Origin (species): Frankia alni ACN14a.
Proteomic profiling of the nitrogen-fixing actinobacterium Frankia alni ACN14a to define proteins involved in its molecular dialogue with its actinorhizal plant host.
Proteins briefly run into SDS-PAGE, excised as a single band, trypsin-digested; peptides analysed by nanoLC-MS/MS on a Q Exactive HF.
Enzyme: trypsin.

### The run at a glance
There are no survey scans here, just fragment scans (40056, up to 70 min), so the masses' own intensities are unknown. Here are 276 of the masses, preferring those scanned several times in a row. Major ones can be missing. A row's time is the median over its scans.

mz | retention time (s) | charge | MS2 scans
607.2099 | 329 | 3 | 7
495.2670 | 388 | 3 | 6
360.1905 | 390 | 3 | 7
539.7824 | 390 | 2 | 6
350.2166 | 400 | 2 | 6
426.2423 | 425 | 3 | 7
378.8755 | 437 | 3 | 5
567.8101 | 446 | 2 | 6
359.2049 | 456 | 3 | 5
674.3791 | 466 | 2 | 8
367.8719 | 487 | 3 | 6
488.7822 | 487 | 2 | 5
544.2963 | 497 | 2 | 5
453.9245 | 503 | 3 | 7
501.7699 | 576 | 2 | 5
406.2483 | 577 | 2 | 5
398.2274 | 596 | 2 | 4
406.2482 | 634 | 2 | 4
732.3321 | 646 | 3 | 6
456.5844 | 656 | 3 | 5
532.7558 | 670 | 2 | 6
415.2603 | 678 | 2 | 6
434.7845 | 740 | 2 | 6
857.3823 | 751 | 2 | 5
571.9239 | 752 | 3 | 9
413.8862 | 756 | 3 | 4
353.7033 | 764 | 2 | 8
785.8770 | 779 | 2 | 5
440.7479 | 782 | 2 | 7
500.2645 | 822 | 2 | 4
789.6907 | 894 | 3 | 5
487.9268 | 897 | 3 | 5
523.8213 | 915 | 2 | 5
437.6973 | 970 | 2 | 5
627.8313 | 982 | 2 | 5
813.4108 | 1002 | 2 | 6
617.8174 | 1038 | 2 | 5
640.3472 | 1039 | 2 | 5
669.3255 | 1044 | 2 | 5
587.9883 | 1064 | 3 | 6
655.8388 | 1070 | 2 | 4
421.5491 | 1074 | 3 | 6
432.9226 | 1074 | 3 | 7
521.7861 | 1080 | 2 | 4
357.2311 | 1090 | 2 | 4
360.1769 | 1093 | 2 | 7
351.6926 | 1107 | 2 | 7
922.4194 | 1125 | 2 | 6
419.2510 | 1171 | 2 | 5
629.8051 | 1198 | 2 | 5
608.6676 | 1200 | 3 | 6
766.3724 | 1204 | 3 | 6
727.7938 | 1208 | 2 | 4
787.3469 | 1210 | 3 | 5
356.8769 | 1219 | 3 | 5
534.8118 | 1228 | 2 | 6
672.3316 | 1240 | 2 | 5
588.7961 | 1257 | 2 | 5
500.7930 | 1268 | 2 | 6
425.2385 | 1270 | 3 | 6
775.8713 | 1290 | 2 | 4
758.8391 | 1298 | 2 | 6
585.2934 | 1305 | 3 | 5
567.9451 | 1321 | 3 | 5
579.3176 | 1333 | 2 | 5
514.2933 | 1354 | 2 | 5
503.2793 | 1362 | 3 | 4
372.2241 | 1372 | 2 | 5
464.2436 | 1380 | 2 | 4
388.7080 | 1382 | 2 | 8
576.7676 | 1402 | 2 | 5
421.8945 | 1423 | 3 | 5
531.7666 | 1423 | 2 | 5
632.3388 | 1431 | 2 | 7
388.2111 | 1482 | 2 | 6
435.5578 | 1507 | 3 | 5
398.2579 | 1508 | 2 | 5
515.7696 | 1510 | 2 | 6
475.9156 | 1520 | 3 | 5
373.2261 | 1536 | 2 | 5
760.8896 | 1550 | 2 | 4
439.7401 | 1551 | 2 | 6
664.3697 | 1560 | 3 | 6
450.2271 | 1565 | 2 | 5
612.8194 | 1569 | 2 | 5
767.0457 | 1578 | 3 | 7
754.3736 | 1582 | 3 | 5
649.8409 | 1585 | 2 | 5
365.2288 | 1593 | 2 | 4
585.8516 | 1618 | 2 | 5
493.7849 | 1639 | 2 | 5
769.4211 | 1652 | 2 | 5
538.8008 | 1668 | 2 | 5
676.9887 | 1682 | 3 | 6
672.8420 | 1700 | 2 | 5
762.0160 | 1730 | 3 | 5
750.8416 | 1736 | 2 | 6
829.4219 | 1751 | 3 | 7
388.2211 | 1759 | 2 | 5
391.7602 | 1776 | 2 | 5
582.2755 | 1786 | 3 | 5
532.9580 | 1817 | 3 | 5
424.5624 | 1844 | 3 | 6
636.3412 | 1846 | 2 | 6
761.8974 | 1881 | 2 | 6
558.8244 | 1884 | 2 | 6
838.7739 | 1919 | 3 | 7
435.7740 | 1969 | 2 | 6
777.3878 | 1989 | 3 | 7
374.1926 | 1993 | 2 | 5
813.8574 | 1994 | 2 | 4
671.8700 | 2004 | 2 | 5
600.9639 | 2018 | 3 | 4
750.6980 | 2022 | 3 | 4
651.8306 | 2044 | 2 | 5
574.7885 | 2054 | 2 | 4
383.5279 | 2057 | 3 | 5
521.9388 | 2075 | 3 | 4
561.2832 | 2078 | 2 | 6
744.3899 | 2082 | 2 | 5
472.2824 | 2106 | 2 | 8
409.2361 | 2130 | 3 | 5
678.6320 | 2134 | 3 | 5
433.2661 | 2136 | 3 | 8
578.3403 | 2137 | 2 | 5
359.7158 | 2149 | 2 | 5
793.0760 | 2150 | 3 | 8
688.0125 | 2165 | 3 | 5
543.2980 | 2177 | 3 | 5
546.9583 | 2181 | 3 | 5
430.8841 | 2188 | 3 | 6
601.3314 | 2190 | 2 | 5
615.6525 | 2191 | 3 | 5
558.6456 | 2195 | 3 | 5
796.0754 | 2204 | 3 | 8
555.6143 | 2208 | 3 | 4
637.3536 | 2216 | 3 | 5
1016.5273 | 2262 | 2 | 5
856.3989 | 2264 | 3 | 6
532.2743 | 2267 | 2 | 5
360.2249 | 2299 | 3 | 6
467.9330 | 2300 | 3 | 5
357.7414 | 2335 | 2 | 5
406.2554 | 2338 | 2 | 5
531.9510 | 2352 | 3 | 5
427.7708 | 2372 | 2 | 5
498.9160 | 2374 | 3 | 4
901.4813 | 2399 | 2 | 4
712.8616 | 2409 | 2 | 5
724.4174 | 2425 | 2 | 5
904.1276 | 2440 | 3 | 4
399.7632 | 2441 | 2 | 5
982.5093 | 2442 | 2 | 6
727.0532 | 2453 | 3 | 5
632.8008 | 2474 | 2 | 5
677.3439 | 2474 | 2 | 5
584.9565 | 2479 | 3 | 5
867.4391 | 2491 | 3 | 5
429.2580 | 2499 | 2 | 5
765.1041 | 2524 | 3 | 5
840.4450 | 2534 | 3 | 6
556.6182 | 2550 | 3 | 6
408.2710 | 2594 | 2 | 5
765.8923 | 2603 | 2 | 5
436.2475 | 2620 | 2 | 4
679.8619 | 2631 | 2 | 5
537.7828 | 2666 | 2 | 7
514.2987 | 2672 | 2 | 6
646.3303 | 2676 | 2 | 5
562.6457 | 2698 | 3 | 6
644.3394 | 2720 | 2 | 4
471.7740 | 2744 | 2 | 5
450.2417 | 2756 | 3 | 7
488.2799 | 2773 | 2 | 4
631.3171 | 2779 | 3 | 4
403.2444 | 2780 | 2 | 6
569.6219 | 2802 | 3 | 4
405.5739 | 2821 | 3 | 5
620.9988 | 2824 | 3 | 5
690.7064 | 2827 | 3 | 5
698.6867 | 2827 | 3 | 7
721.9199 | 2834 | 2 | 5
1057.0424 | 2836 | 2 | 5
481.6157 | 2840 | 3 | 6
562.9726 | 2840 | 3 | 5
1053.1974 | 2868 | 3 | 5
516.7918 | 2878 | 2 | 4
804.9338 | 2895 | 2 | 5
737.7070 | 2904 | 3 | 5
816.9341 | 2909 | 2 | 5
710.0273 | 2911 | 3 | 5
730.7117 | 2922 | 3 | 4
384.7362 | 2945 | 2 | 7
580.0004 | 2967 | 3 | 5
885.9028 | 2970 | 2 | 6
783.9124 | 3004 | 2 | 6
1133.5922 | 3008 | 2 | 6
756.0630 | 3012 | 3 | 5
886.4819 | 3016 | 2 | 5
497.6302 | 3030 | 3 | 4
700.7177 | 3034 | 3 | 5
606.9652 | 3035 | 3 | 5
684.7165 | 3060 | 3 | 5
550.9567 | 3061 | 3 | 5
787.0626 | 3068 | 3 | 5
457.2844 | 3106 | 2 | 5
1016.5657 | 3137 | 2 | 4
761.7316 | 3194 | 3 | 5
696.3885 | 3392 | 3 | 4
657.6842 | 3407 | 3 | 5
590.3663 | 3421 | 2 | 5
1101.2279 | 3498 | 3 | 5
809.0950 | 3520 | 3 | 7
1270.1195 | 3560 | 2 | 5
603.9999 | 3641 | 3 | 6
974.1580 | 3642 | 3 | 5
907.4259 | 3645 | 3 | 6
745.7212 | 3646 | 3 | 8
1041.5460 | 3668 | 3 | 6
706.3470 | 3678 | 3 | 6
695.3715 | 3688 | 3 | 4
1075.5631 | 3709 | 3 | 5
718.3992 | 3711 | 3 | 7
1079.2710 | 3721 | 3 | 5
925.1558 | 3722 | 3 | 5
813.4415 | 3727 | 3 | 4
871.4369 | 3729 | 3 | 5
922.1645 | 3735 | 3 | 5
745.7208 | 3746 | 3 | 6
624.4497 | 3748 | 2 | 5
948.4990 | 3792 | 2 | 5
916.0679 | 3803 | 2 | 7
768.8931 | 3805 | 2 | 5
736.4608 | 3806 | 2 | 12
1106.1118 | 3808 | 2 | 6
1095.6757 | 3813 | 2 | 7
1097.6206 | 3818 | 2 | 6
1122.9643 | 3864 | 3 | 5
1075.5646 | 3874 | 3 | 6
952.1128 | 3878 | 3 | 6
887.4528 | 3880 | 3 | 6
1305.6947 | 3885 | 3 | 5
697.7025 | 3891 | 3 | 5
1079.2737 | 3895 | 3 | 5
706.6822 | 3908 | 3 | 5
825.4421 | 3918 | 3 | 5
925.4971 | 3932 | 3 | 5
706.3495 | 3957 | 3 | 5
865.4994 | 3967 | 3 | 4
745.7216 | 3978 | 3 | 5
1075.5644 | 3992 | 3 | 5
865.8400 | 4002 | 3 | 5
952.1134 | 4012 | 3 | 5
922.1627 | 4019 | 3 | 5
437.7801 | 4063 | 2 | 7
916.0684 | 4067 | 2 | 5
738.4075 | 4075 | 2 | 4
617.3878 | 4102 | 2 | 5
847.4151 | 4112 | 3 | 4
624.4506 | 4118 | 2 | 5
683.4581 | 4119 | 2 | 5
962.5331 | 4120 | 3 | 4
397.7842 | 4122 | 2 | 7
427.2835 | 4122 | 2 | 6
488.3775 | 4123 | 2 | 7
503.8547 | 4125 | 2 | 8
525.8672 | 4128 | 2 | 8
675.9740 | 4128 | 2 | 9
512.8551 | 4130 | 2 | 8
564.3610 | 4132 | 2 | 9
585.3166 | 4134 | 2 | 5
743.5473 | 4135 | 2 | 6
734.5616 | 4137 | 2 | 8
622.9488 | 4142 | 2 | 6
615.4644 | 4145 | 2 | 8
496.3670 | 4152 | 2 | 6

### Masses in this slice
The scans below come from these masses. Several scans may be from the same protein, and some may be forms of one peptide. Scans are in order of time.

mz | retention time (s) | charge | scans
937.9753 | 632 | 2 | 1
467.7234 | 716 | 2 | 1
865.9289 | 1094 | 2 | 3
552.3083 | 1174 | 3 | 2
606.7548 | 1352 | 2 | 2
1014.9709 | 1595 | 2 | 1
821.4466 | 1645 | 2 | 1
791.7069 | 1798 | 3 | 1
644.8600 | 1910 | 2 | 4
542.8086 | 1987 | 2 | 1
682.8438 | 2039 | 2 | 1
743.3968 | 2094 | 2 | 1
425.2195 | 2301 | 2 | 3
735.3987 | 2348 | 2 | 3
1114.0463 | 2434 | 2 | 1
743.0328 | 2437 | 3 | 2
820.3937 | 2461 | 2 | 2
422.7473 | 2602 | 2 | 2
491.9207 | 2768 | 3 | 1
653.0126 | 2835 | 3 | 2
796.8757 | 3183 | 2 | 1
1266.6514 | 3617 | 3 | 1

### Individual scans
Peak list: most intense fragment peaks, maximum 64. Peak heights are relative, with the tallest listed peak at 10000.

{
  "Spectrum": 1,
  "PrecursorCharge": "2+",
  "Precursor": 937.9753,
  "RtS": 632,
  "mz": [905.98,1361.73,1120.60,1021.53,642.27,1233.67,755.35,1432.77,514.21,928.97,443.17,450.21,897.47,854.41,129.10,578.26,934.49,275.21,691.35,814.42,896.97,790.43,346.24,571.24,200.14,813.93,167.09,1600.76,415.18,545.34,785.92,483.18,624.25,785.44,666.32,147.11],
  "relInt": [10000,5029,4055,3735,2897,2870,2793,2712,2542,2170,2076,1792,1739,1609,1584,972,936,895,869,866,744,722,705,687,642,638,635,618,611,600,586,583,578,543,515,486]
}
Candidate sequences:
#1 TM[+15.9949]GHAGAIVSGSSGTAQAKK (high, 99%)
Annotation:
mz,ion
129.10,y1-H2O
147.11,y1
200.14,internal-AK
275.21,y2
346.24,y3
415.18,a4
443.17,b4
450.21,b5-CH4SO
514.21,b5
545.34,y5
571.24,b6
578.26,b7-CH4SO
624.25,b7-H2O
642.27,b7
691.35,b8-CH4SO
755.35,b8
790.43,y8
813.93,y18++
854.41,b9
905.98,prec-CH4SO++
928.97,prec-H2O++
934.49,y10
1021.53,y11
1120.60,y12
1233.67,y13
1361.73,y15
1432.77,y16
1600.76,b18

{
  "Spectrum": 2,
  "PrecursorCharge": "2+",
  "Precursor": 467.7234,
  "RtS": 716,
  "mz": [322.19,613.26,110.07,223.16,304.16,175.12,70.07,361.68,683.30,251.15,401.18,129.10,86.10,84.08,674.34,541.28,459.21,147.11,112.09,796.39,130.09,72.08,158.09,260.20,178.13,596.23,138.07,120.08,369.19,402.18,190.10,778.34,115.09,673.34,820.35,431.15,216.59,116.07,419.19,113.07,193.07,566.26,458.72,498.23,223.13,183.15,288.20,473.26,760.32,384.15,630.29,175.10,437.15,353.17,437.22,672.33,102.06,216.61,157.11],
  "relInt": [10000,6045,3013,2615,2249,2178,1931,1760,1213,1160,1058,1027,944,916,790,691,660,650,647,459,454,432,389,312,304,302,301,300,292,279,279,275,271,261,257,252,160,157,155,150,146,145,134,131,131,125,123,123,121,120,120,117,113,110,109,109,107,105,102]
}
Candidate sequences:
#1 PDREDFR (high, 99%)
Annotation:
mz,ion
70.07,imm. P
102.06,imm. E
112.09,imm. R-NH3
120.08,imm. F
157.11,y1-H2O
158.09,y1-NH3
175.12,y1
322.19,y2
353.17,y5-NH3++
361.68,y5++
369.19,b3
401.18,internal-DRE
437.22,y3
458.72,prec-H2O++
459.21,prec-NH3++
498.23,b4
566.26,y4
596.23,b5-NH3
613.26,b5
760.32,b6
820.35,y6-NH3

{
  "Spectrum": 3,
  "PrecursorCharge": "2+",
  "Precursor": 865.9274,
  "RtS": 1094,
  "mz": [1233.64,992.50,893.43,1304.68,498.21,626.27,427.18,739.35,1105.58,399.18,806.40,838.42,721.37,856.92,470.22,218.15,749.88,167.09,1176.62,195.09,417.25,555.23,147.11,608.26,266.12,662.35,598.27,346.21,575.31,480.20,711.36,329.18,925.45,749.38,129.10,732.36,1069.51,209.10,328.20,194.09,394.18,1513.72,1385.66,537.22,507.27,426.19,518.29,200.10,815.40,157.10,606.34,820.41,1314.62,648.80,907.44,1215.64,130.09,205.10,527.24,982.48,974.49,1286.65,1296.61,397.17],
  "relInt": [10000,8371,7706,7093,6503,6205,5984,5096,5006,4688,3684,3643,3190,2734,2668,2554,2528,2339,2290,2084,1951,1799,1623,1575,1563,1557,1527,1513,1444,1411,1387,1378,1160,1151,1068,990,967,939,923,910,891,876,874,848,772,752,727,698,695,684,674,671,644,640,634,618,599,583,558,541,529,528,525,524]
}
Candidate sequences:
#1 TMGHAGAIVSGSSGTAQAK (high, 99%)
Annotation:
mz,ion
129.10,y1-H2O
130.09,y1-NH3
147.11,y1
167.09,internal-GH-CO
195.09,internal-GH
200.10,internal-AQ
205.10,a2
209.10,internal-HA
218.15,y2
266.12,internal-GHA
328.20,y3-H2O
329.18,y3-NH3
346.21,y3
397.17,internal-MGHA
399.18,a4
417.25,y4
427.18,b4
470.22,a5
480.20,b5-H2O
498.21,b5
518.29,y5
527.24,a6
537.22,b6-H2O
555.23,b6
575.31,y6
598.27,b14-H2O++
608.26,b7-H2O
626.27,b7
648.80,b15-H2O++
662.35,y7
711.36,a8
721.37,y16++
739.35,b8
749.38,y8
749.88,y17++
806.40,y9
815.40,y18++
820.41,b9-H2O
838.42,b9
856.92,prec-H2O++
893.43,y10
907.44,b10-H2O
925.45,b10
974.49,y11-H2O
982.48,b11
992.50,y11
1069.51,b12
1105.58,y12
1176.62,y13
1215.64,y14-H2O
1233.64,y14
1296.61,b15-H2O
1304.68,y15
1314.62,b15

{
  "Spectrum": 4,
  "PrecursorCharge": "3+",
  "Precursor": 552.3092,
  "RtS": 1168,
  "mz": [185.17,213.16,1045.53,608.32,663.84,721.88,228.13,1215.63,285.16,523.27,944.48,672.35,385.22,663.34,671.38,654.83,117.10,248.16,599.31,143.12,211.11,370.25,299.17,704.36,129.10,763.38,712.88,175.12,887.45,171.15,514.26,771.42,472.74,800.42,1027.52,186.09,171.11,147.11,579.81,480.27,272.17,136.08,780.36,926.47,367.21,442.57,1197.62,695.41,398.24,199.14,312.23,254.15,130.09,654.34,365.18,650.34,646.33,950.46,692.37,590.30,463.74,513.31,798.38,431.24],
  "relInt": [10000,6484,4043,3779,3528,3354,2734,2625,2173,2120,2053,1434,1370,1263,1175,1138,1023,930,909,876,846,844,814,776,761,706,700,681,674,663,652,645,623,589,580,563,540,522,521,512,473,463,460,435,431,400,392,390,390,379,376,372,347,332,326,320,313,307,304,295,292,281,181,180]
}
Candidate sequences:
#1 IVVQGITGSEGTKHTK (high, 99%)
Annotation:
mz,ion
129.10,y1-H2O
130.09,y1-NH3
143.12,internal-GI-CO
147.11,y1
171.11,internal-GI
171.15,internal-VV-CO
185.17,a2
186.09,internal-QG
199.14,internal-VV
213.16,b2
228.13,internal-VQ
248.16,y2
285.16,internal-VQG
299.17,y5-NH3++
312.23,b3
367.21,y3-H2O
385.22,y3
398.24,internal-VQGI
463.74,y9-H2O++
472.74,y9++
513.31,y4
514.26,y10-H2O++
523.27,y10++
579.81,y11++
599.31,y12-H2O++
608.32,y12++
663.34,y13-H2O++
663.84,y13-NH3++
671.38,y6
672.35,y13++
712.88,y14-H2O++
721.88,y14++
771.42,y15++
800.42,y7
887.45,y8
926.47,y9-H2O
944.48,y9
1027.52,y10-H2O
1045.53,y10
1197.62,y12-H2O
1215.63,y12

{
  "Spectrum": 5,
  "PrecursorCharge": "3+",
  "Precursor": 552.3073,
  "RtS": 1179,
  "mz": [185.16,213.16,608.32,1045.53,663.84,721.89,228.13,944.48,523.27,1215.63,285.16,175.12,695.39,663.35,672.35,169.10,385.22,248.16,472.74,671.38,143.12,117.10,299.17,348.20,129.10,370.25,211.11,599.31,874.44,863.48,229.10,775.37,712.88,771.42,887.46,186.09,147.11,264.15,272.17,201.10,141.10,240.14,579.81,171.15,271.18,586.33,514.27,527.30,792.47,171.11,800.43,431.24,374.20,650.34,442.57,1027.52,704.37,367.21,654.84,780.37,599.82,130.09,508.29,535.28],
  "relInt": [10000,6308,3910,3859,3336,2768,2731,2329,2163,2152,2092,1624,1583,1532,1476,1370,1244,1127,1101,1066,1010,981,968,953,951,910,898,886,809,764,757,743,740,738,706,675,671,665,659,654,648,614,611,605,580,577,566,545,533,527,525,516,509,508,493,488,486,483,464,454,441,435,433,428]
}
The same precursor as scan 4 and at about the same time. Shared peaks include that scan's y10, y10++, y11++, y12, y12++, y13++, y14++ and y15++.
Candidate sequences:
#1 IVVQGITGSEGTKHTK (high, 99%)
Annotation:
mz,ion
129.10,y1-H2O
130.09,y1-NH3
143.12,internal-GI-CO
147.11,y1
171.11,internal-GI
185.16,a2
186.09,internal-QG
213.16,b2
228.13,internal-VQ
248.16,y2
285.16,internal-VQG
299.17,y5-NH3++
367.21,y3-H2O
385.22,y3
472.74,y9++
514.27,y10-H2O++
523.27,y10++
579.81,y11++
608.32,y12++
663.35,y13-H2O++
663.84,y13-NH3++
671.38,y6
672.35,y13++
712.88,y14-H2O++
721.89,y14++
771.42,y15++
800.43,y7
887.46,y8
944.48,y9
1027.52,y10-H2O
1045.53,y10
1215.63,y12

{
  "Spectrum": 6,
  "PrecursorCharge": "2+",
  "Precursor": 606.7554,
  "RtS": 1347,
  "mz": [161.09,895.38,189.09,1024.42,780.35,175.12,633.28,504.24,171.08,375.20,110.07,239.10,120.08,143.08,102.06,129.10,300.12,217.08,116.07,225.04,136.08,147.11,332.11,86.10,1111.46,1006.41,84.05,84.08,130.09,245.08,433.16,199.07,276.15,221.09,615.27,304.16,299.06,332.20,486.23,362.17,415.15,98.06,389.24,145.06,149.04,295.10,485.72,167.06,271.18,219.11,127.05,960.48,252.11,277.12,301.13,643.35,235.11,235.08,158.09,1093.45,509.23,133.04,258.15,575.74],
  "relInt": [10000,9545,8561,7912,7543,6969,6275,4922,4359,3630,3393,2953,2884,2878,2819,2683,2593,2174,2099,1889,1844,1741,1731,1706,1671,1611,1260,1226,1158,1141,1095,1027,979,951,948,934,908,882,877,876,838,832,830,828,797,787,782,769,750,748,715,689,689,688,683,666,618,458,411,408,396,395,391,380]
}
Candidate sequences:
#1 TSEDFEEAER (high, 99%)
Annotation:
mz,ion
84.05,imm. E-H2O
102.06,imm. E
120.08,imm. F
158.09,y1-NH3
161.09,a2
171.08,b2-H2O
175.12,y1
189.09,b2
199.07,internal-SE-H2O
217.08,internal-SE
245.08,internal-ED
277.12,internal-FE
300.12,b3-H2O
304.16,y2
332.11,internal-SED
375.20,y3
415.15,b4-H2O
433.16,b4
486.23,y4-H2O
504.24,y4
615.27,y5-H2O
633.28,y5
780.35,y6
895.38,y7
1006.41,y8-H2O
1024.42,y8
1093.45,y9-H2O
1111.46,y9

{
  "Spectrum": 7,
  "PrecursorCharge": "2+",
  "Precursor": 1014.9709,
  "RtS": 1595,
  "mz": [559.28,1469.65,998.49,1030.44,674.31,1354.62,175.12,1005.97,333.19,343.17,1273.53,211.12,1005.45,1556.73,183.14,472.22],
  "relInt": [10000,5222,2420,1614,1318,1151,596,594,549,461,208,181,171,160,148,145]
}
Candidate sequences:
#1 ARDEAVLGADSGPDDPEASR isolated at M+1 (fairly high, 90%)
Annotation:
mz,ion
175.12,y1
211.12,b2-NH3
333.19,y3
343.17,b3
472.22,b4
559.28,y5
674.31,y6
998.49,b10
1005.45,prec-H2O++
1005.97,prec-NH3++
1030.44,y10
1273.53,y13
1354.62,b14
1469.65,b15
1556.73,y16

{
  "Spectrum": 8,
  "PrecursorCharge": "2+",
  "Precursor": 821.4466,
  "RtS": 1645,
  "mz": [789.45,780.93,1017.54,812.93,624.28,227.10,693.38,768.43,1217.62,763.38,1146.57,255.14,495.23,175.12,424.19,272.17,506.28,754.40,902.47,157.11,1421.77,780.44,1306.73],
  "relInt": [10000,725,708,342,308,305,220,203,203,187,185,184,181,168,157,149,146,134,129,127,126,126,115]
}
Candidate sequences:
#1 RM[+15.9949]LAAGTNVVAGVNPR (low, 60%)
Annotation:
mz,ion
157.11,y1-H2O
175.12,y1
255.14,y2-NH3
272.17,y2
506.28,b10-H2O++
789.45,prec-CH4SO++
812.93,prec-NH3++
1306.73,b14-CH4SO

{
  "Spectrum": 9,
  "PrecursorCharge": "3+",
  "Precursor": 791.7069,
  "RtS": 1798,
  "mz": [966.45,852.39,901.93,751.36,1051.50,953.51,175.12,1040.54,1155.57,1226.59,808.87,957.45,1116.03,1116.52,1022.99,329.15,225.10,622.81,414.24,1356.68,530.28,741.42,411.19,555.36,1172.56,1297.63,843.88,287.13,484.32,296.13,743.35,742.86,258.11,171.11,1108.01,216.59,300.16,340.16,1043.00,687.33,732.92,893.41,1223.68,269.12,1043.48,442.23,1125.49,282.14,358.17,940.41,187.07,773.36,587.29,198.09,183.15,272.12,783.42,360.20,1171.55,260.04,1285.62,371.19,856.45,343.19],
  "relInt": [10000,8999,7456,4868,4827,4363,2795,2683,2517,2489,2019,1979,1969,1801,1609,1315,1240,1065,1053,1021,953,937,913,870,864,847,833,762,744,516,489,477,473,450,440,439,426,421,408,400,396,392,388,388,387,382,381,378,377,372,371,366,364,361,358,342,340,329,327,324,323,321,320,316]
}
Candidate sequences:
#1 AAEGLEVSDQEAANYREHVER (high, 99%)
Annotation:
mz,ion
171.11,internal-GL
175.12,y1
187.07,internal-EG
258.11,internal-QE
272.12,b3
282.14,internal-EGL-H2O
287.13,y2-NH3
300.16,internal-EGL
329.15,b4
371.19,internal-AEGL
414.24,a5
442.23,b5
587.29,y9++
622.81,y10++
687.33,y11++
751.36,y12++
808.87,y13++
852.39,y14++
893.41,y15-NH3++
901.93,y15++
957.45,y16-H2O++
966.45,y16++
1022.99,y17++
1051.50,y18++
1155.57,y9-H2O
1226.59,y10-H2O

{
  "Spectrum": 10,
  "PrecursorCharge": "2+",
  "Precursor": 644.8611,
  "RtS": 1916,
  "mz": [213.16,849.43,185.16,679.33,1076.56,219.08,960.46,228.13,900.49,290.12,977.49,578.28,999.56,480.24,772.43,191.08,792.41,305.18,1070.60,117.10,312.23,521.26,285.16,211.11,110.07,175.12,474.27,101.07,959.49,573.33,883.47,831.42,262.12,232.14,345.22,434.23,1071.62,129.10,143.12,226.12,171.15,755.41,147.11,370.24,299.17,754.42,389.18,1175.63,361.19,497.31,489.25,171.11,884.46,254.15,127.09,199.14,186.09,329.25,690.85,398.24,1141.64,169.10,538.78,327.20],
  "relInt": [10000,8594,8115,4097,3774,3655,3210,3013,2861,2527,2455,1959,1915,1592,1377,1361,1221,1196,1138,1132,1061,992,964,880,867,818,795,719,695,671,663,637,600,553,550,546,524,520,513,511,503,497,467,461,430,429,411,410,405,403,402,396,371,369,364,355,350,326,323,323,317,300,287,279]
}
Compared with scan 5, this peptide measures about 366.19 Da lighter. Shared peaks include that scan's b2 and y1. Shifted by that mass: scan 5's y7 to 434.23 (y4 here), y8 to 521.26 (y5 here), y9 to 578.28 (y6 here), y10 to 679.33 (y7 here), y12 to 849.43 (y9 here).
Candidate sequences:
#1 IVVQGITGSEGTK (high, 99%)
Annotation:
mz,ion
101.07,imm. Q
129.10,y1-H2O
143.12,internal-GI-CO
147.11,y1
171.11,internal-GI
171.15,internal-VV-CO
185.16,a2
186.09,internal-QG
199.14,internal-VV
213.16,b2
228.13,internal-VQ
285.16,internal-VQG
299.17,internal-QGI
305.18,y3
312.23,b3
327.20,internal-VVQ
398.24,internal-VQGI
434.23,y4
480.24,y10-H2O++
489.25,y10++
497.31,b5
521.26,y5
538.78,y11++
578.28,y6
679.33,y7
792.41,y8
831.42,y9-H2O
849.43,y9
959.49,y10-H2O
960.46,y10-NH3
977.49,y10
1076.56,y11
1175.63,y12

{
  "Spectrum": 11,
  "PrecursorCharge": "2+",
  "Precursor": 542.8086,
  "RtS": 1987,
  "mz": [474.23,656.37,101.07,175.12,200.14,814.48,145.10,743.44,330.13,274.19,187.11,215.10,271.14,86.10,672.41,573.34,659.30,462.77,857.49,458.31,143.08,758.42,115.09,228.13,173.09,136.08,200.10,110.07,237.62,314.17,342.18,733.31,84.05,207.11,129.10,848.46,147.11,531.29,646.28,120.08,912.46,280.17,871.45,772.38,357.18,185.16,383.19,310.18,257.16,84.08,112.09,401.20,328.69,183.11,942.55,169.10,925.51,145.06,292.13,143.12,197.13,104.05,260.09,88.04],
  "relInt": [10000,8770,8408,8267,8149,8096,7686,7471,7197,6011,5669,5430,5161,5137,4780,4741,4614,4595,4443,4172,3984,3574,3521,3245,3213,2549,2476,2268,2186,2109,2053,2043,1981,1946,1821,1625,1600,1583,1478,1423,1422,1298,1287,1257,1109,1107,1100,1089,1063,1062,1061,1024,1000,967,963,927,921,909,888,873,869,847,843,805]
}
Candidate sequences:
#1 AAQAAVDAIVR (high, 99%)
Annotation:
mz,ion
84.05,imm. Q-NH3
86.10,imm. L/I
88.04,imm. D
101.07,imm. Q
112.09,imm. R-NH3
115.09,a2
143.08,b2
175.12,y1
257.16,y2-NH3
271.14,b3
274.19,y2
342.18,b4
357.18,internal-AAVD
458.31,y4
462.77,y9-H2O++
573.34,y5
672.41,y6
743.44,y7
814.48,y8
925.51,y9-NH3

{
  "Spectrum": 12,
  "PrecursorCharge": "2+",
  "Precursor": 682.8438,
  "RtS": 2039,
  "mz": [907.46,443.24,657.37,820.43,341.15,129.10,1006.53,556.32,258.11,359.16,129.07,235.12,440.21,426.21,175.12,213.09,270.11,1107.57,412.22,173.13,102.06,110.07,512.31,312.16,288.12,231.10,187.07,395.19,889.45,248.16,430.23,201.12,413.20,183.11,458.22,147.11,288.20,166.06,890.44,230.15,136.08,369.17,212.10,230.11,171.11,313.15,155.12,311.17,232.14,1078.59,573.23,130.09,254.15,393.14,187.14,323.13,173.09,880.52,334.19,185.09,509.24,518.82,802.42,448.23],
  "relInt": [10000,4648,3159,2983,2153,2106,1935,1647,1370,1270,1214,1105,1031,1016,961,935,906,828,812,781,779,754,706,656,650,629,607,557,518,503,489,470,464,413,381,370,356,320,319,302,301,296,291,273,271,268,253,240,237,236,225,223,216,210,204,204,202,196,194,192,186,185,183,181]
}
Candidate sequences:
#1 AGETVSYTLPNGR (high, 99%)
Annotation:
mz,ion
102.06,imm. E
129.07,b2
136.08,imm. Y
173.13,internal-TV-CO
175.12,y1
183.11,internal-TV-H2O
187.07,internal-GE
201.12,internal-TV
212.10,internal-PN
213.09,internal-ET-H2O
230.11,a3
231.10,internal-ET
232.14,y2
258.11,b3
270.11,internal-GET-H2O
288.12,internal-GET
341.15,b4-H2O
359.16,b4
426.21,y4-NH3
430.23,a5
440.21,b5-H2O
443.24,y4
458.22,b5
556.32,y5
657.37,y6
802.42,y7-H2O
820.43,y7
889.45,y8-H2O
890.44,y8-NH3
907.46,y8
1006.53,y9
1107.57,y10

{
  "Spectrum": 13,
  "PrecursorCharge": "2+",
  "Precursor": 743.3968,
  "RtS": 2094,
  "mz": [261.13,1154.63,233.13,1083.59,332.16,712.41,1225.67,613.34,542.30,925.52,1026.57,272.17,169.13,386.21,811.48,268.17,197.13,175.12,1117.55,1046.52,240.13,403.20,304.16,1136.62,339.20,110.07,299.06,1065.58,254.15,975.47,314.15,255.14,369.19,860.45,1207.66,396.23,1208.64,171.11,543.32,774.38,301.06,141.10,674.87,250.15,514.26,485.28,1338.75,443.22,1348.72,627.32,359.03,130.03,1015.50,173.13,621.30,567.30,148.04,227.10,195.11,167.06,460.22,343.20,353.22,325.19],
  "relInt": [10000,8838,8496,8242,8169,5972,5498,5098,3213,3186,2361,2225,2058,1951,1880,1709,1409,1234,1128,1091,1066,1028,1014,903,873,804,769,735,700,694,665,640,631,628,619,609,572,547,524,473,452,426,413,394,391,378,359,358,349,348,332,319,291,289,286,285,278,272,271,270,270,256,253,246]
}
Candidate sequences:
#1 M[+15.9949]LAAGTNVVAGVNPR (high, 99%)
Annotation:
mz,ion
175.12,y1
197.13,b2-CH4SO
233.13,a2
255.14,y2-NH3
261.13,b2
268.17,b3-CH4SO
272.17,y2
314.15,b3-H2O
332.16,b3
339.20,b4-CH4SO
369.19,y3-NH3
386.21,y3
396.23,b5-CH4SO
403.20,b4
460.22,b5
485.28,y4
542.30,y5
613.34,y6
712.41,y7
774.38,b8
811.48,y8
925.52,y9
1026.57,y10
1065.58,y11-H2O
1083.59,y11
1136.62,y12-H2O
1154.63,y12
1207.66,y13-H2O
1208.64,y13-NH3
1225.67,y13
1338.75,y14
Probable second peptide in the scan: VATVAADGSVVVDER (2+), giving b2 171.11, y2 304.16, y8 860.45, y9 975.47, y10 1046.52, y11 1117.55

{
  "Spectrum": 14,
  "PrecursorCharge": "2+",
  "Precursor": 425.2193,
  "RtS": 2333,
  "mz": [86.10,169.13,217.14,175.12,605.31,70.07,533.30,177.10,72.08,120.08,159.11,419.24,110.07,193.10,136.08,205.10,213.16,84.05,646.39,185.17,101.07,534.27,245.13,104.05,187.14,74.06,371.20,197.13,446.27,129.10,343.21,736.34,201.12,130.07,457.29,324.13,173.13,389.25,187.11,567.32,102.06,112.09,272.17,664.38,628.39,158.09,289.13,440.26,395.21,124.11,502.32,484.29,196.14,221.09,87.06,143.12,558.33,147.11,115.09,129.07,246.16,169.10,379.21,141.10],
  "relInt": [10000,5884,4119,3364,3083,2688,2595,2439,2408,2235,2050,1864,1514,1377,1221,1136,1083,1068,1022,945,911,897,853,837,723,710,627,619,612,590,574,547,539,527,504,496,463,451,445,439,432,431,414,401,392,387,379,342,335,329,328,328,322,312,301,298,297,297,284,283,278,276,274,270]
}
Candidate sequences:
#1 LMADIMR (high, 99%)
Annotation:
mz,ion
86.10,imm. L/I
104.05,imm. M
112.09,imm. R-NH3
158.09,y1-NH3
175.12,y1
217.14,a2
245.13,b2
289.13,y2-NH3
419.24,y3
534.27,y4
605.31,y5
736.34,y6
Probable second peptide in the scan: GFLSGTIR (2+), giving b2 205.10, y3 389.25, y4 446.27, y5 533.30, y6 646.39

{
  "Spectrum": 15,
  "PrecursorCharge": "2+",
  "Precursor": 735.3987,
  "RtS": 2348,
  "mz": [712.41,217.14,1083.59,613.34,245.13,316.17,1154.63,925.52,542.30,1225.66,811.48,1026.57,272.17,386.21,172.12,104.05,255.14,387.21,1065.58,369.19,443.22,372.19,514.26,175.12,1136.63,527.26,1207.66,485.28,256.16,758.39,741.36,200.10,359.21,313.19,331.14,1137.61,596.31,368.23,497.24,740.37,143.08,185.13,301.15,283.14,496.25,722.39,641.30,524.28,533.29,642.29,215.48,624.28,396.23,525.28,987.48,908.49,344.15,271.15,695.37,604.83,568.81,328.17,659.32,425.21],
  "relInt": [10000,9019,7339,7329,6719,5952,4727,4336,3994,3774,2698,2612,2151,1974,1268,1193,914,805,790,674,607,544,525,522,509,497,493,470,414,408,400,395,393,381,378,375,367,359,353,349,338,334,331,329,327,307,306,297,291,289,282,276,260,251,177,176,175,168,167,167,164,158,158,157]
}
Relative to scan 13, this peptide measures about 16.00 Da lighter. Recurring here: that scan's y6, y7, y8, y9, y10, y11, y12 and y13. Moved by the same mass: scan 13's b2 to 245.13, b3 to 316.17, b4 to 387.21, b8 to 758.39.
Candidate sequences:
#1 MLAAGTNVVAGVNPR (high, 99%)
Annotation:
mz,ion
104.05,imm. M
143.08,internal-AA
175.12,y1
185.13,internal-LA
200.10,internal-AAG
217.14,a2
245.13,b2
255.14,y2-NH3
256.16,internal-LAA
272.17,y2
301.15,internal-AAGT
313.19,internal-NVV
316.17,b3
344.15,internal-AGTN
359.21,a4
369.19,y3-NH3
372.19,internal-GTNV
386.21,y3
387.21,b4
485.28,y4
525.28,y5-NH3
527.26,b6-H2O
533.29,y11-H2O++
542.30,y5
568.81,y12-H2O++
604.83,y13-NH3++
613.34,y6
642.29,b7-NH3
659.32,b7
712.41,y7
740.37,b8-H2O
741.36,b8-NH3
758.39,b8
811.48,y8
908.49,y9-NH3
925.52,y9
1026.57,y10
1065.58,y11-H2O
1083.59,y11
1137.61,y12-NH3
1154.63,y12
1207.66,y13-H2O
1225.66,y13

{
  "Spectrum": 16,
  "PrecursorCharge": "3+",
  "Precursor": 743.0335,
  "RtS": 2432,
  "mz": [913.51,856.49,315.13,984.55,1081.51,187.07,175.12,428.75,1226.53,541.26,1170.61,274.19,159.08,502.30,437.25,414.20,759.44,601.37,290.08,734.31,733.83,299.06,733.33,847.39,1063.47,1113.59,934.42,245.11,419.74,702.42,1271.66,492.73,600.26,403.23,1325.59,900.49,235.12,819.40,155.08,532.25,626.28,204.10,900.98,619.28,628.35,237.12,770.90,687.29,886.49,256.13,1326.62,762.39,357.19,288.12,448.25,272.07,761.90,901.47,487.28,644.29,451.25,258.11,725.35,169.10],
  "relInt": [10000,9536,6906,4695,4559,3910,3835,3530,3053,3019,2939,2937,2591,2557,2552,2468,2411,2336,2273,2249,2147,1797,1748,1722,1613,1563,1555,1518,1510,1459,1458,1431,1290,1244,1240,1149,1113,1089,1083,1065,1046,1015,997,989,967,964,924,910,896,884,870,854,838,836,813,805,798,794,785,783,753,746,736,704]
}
Candidate sequences:
#1 DAQVGESPATTGEAGPGTVVEVR (high, 99%)
Annotation:
mz,ion
155.08,internal-GP
159.08,a2
169.10,internal-PA
175.12,y1
187.07,b2
256.13,internal-SPA
258.11,internal-GEA
274.19,y2
288.12,internal-TGE
315.13,b3
403.23,y3
414.20,b4
419.74,y8-H2O++
428.75,y8++
502.30,y4
600.26,b6
601.37,y5
687.29,b7
702.42,y6
759.44,y7
761.90,y16-H2O++
762.39,y16-NH3++
770.90,y16++
856.49,y8
913.51,y9
984.55,y10
1113.59,y11
1170.61,y12
1226.53,b13-NH3
1271.66,y13

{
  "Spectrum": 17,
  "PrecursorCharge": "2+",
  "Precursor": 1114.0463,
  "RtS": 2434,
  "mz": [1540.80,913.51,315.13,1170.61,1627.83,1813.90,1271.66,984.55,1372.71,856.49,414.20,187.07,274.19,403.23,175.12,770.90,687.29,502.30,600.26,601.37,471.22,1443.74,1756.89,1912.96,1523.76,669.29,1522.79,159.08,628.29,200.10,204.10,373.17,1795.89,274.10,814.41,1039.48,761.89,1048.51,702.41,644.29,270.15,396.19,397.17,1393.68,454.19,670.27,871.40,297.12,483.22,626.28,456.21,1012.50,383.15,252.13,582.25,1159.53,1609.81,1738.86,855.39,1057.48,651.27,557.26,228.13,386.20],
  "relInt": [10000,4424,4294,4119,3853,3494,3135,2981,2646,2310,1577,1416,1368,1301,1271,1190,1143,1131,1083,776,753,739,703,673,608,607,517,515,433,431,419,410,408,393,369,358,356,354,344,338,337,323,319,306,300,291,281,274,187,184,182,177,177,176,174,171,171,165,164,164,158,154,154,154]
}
The same neutral mass as scan 16, in a different charge state and at about the same time. Recurring here: scan 16's y5, y6, y8, y9, y10, y12, y13 and y16++.
Candidate sequences:
#1 DAQVGESPATTGEAGPGTVVEVR (high, 99%)
Annotation:
mz,ion
159.08,a2
175.12,y1
187.07,b2
200.10,internal-AQ
228.13,internal-QV
252.13,internal-PAT-H2O
270.15,internal-PAT
274.10,internal-GES
274.19,y2
297.12,b3-H2O
315.13,b3
373.17,internal-VGES
386.20,y3-NH3
396.19,b4-H2O
397.17,b4-NH3
403.23,y3
414.20,b4
454.19,b5-NH3
471.22,b5
502.30,y4
557.26,internal-PATTGE
582.25,b6-H2O
600.26,b6
601.37,y5
669.29,b7-H2O
670.27,b7-NH3
687.29,b7
702.41,y6
761.89,y16-H2O++
770.90,y16++
814.41,y17++
855.39,b9
856.49,y8
913.51,y9
984.55,y10
1012.50,y21-NH3++
1057.48,b11
1170.61,y12
1271.66,y13
1372.71,y14
1443.74,y15
1522.79,y16-H2O
1540.80,y16
1609.81,y17-H2O
1627.83,y17
1738.86,y18-H2O
1795.89,y19-H2O
1813.90,y19
1912.96,y20

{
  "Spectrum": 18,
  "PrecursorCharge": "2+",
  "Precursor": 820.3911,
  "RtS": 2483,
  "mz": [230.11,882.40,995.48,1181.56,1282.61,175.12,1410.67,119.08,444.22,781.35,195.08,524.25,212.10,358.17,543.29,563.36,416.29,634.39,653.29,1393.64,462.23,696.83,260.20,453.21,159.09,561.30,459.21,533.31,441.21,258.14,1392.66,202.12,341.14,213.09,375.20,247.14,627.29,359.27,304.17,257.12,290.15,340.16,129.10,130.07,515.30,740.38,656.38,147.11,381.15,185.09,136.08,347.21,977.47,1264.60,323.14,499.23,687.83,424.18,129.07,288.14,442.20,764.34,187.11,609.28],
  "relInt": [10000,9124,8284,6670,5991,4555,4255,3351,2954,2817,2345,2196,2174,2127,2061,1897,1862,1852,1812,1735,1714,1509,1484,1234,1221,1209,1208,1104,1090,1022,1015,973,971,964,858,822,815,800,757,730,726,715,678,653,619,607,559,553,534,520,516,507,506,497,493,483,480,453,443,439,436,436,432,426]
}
Candidate sequences:
#1 TQQTWLTQEAYDR (high, 99%)
Annotation:
mz,ion
136.08,imm. Y
159.09,imm. W
175.12,y1
202.12,a2
212.10,b2-H2O
213.09,b2-NH3
230.11,b2
257.12,internal-QQ
288.14,internal-TW
290.15,y2
340.16,b3-H2O
341.14,b3-NH3
358.17,b3
441.21,b4-H2O
453.21,y3
459.21,b4
524.25,y4
627.29,b5-H2O
653.29,y5
696.83,y11-H2O++
781.35,y6
882.40,y7
977.47,y8-H2O
995.48,y8
1181.56,y9
1264.60,y10-H2O
1282.61,y10
1392.66,y11-H2O
1393.64,y11-NH3
1410.67,y11

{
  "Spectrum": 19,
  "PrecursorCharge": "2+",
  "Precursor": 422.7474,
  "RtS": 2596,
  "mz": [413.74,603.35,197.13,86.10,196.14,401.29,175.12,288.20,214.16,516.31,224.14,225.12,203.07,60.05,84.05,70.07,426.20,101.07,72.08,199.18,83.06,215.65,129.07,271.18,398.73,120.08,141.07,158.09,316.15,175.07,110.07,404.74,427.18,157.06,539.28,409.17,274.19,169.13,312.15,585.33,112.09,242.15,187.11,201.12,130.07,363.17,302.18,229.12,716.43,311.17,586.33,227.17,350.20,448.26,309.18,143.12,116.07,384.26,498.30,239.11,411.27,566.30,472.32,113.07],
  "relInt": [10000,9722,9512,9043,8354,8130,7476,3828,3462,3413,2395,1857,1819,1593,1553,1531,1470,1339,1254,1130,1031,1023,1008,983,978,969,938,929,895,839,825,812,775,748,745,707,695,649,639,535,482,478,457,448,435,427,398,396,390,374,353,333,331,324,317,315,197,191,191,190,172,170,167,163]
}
Candidate sequences:
#1 QLSDLLR (high, 99%)
Annotation:
mz,ion
60.05,imm. S
84.05,imm. Q-NH3
86.10,imm. L/I
101.07,a1
112.09,imm. R-NH3
158.09,y1-NH3
175.07,internal-SD-CO
175.12,y1
199.18,internal-LL-CO
201.12,internal-LS
203.07,internal-SD
214.16,a2
224.14,b2-H2O
225.12,b2-NH3
227.17,internal-LL
229.12,internal-DL
242.15,b2
271.18,y2-NH3
288.20,y2
302.18,y5++
311.17,b3-H2O
312.15,b3-NH3
316.15,internal-LSD
384.26,y3-NH3
401.29,y3
413.74,prec-H2O++
426.20,b4-H2O
427.18,b4-NH3
498.30,y4-H2O
516.31,y4
539.28,b5-H2O
585.33,y5-H2O
603.35,y5
716.43,y6

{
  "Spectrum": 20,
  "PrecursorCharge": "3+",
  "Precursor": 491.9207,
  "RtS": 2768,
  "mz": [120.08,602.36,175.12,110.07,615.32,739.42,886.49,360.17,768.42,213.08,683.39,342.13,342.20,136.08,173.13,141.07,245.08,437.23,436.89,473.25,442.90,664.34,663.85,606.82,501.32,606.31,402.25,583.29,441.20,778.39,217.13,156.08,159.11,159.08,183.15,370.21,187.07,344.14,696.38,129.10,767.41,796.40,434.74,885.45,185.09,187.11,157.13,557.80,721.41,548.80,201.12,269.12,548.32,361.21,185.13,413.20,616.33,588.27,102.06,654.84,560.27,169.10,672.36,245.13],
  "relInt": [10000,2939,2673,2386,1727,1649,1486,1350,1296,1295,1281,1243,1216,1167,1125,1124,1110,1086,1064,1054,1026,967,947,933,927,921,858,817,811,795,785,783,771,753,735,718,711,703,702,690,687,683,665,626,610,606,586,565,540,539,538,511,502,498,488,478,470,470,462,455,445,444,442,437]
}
Candidate sequences:
#1 FPDEVFHTVINR (high, 99%)
Annotation:
mz,ion
102.06,imm. E
110.07,imm. H
120.08,imm. F
173.13,internal-TV-CO
175.12,y1
201.12,internal-TV
217.13,a2
245.08,internal-DE
245.13,b2
342.13,internal-PDE
344.14,internal-DEV
361.21,y6-H2O++
370.21,y6++
402.25,y3
434.74,y7-H2O++
441.20,internal-PDEV
442.90,y11+++
501.32,y4
548.80,y9-H2O++
557.80,y9++
560.27,a5
588.27,b5
602.36,y5
606.31,y10-H2O++
606.82,y10-H2O++ 13C
615.32,y10++
654.84,y11-H2O++
663.85,y11++
664.34,y11++ 13C
721.41,y6-H2O
739.42,y6
886.49,y7

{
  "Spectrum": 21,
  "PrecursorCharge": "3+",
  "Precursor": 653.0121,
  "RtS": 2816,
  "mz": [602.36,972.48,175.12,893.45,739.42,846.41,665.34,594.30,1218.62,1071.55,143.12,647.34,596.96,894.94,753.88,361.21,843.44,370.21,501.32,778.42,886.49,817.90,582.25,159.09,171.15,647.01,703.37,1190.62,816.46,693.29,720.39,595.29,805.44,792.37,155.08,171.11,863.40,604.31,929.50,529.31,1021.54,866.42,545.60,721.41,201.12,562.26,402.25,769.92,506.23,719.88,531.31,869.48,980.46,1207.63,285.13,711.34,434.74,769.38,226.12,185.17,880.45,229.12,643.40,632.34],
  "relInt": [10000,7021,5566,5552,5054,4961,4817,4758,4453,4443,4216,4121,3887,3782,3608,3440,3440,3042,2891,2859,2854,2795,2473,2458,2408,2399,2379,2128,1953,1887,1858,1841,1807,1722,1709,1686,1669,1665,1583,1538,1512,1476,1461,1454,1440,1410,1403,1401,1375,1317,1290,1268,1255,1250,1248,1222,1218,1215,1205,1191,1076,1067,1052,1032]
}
Compared with scan 20, this peptide measures about 483.27 Da heavier. Recurring here: scan 20's y1, y3, y4, y5, y6, y6++ and y7. Moved by the same mass: that scan's b5 to 1071.55 (b9 here).
Candidate sequences:
#1 VVERFPDEVFHTVINR (high, 99%)
Annotation:
mz,ion
171.15,a2
175.12,y1
201.12,internal-TV
229.12,internal-VE
285.13,internal-FH
361.21,y6-H2O++
370.21,y6++
402.25,y3
434.74,y7-H2O++
501.32,y4
602.36,y5
647.01,prec-H2O+++
647.34,prec-NH3+++
721.41,y6-H2O
739.42,y6
843.44,b7
886.49,y7
972.48,b8
1071.55,b9
1190.62,a10
1218.62,b10
Probable second peptide in the scan: GLPGPTNDWKDLAGQAYR (3+), giving b2 171.11, y5 594.30, y6 665.34, y7 778.42, y8 893.45

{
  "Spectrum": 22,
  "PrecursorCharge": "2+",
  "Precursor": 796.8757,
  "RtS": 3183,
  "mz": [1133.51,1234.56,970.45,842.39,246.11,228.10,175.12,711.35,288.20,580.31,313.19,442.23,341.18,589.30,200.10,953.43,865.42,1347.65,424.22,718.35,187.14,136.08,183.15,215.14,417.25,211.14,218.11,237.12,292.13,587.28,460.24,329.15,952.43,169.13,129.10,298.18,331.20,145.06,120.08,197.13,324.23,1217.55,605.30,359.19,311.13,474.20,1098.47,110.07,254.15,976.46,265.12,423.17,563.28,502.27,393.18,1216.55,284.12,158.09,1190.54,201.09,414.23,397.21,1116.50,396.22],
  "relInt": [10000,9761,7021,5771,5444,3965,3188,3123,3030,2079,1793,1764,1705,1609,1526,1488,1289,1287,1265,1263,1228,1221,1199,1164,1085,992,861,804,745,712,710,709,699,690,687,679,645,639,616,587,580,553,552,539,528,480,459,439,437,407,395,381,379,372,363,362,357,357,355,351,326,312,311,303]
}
Candidate sequences:
#1 SGTLTYQMMYELR (high, 99%)
Annotation:
mz,ion
136.08,imm. Y
145.06,b2
158.09,y1-NH3
175.12,y1
187.14,internal-TL-CO
197.13,internal-TL-H2O
215.14,internal-TL
218.11,a3
228.10,b3-H2O
237.12,internal-TY-CO
246.11,b3
265.12,internal-TY
288.20,y2
292.13,internal-YQ
331.20,a4
341.18,b4-H2O
359.19,b4
393.18,internal-TYQ
417.25,y3
423.17,internal-YQM
442.23,b5-H2O
460.24,b5
563.28,y4-NH3
580.31,y4
605.30,b6-H2O
711.35,y5
842.39,y6
952.43,y7-H2O
953.43,y7-NH3
970.45,y7
1133.51,y8
1216.55,y9-H2O
1234.56,y9
1347.65,y10

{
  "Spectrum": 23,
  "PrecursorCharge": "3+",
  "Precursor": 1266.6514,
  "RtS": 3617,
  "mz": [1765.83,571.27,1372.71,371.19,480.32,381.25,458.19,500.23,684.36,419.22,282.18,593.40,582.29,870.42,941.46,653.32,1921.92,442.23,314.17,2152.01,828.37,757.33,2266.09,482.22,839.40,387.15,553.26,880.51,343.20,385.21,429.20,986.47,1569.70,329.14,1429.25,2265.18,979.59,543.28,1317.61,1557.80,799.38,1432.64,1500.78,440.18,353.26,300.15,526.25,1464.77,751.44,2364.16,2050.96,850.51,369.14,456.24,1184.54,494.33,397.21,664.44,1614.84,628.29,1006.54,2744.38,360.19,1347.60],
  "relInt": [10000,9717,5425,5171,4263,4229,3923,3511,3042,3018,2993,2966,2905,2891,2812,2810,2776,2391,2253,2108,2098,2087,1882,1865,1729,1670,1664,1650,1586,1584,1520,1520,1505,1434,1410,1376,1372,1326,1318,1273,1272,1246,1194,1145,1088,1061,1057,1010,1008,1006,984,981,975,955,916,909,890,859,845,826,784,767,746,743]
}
Candidate sequences:
#1 DAAIEAIDAAIPLAVVITEGVPVHDTTEFWAYGQSK (high, 98%)
Annotation:
mz,ion
282.18,internal-AIP
300.15,internal-AID
314.17,internal-AIE
343.20,a4
371.19,b4
381.25,internal-PLAV
385.21,internal-AAIE
419.22,y4
429.20,internal-EAID
480.32,internal-PLAVV
482.22,b5-H2O
500.23,b5
543.28,a6
553.26,b6-H2O
571.27,b6
582.29,y5
593.40,internal-PLAVVI
653.32,y6
684.36,b7
799.38,b8
839.40,y7
870.42,b9
941.46,b10
986.47,y8
1317.61,y11
1372.71,y25++
1429.25,y26++
1432.64,y12
1464.77,y27++
1557.80,y29++
1569.70,y13
1765.83,y15
1921.92,y17
2050.96,y18
2152.01,y19
2364.16,y21
2744.38,y25

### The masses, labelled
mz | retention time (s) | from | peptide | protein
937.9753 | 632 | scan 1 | TM[+15.9949]GHAGAIVSGSSGTAQAKK | sucD
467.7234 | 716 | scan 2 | PDREDFR | Uncharacterized protein (Q0RB23)
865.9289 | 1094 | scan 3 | TMGHAGAIVSGSSGTAQAK | sucD
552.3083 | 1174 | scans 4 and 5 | IVVQGITGSEGTKHTK | sucD
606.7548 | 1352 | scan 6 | TSEDFEEAER | Uncharacterized protein (Q0RB23)
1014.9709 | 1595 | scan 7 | ARDEAVLGADSGPDDPEASR isolated at M+1 | Uncharacterized protein (Q0RB23)
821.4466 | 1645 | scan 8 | RM[+15.9949]LAAGTNVVAGVNPR (uncertain) | sucD, if the peptide is right
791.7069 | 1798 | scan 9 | AAEGLEVSDQEAANYREHVER | Uncharacterized protein (Q0RB23)
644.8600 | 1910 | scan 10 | IVVQGITGSEGTK | sucD
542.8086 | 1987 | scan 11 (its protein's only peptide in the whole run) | AAQAAVDAIVR | Glycosyl hydrolase (Q0RK40) (rests on one peptide)
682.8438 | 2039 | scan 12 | AGETVSYTLPNGR | greA
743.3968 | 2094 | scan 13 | M[+15.9949]LAAGTNVVAGVNPR | sucD
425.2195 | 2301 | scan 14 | LMADIMR | sucD
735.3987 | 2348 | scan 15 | MLAAGTNVVAGVNPR | sucD
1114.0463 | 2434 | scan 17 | DAQVGESPATTGEAGPGTVVEVR | greA
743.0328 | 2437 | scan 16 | DAQVGESPATTGEAGPGTVVEVR | greA
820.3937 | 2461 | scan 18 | TQQTWLTQEAYDR | greA
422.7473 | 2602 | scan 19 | QLSDLLR | greA
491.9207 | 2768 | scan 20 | FPDEVFHTVINR | Chromosome partitioning protein (Partial match) (Q0RNJ2)
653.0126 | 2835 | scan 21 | VVERFPDEVFHTVINR | Chromosome partitioning protein (Partial match) (Q0RNJ2)
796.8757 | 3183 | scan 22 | SGTLTYQMMYELR | sucD
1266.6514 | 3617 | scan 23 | DAAIEAIDAAIPLAVVITEGVPVHDTTEFWAYGQSK | sucD

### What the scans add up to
- Scans 1, 3, 4, 5, 10, 13, 14, 15, 22 and 23: 8 peptides of Succinate--CoA ligase [ADP-forming] subunit alpha (sucD, Q0RRJ9). These scans cover residues 11-26, 28-42, 80-115, 155-167, 243-262 and 282-288 of its 290 residues. Scan 8 may belong here too.
- Scans 2, 6, 7 and 9: 4 peptides of Uncharacterized protein (FRAAL6742, Q0RB23). These scans cover residues 10-26 and 29-69 of its 81 residues.
- Scans 12, 16, 17, 18 and 19: 4 peptides of Transcription elongation factor GreA (greA, Q0RCI8). These scans cover residues 5-17, 68-97 and 137-149 of its 163 residues.
- Scans 20 and 21: 2 peptides of Chromosome partitioning protein (Partial match) (FRAAL2247, Q0RNJ2). These scans cover residues 242-257 of its 302 residues.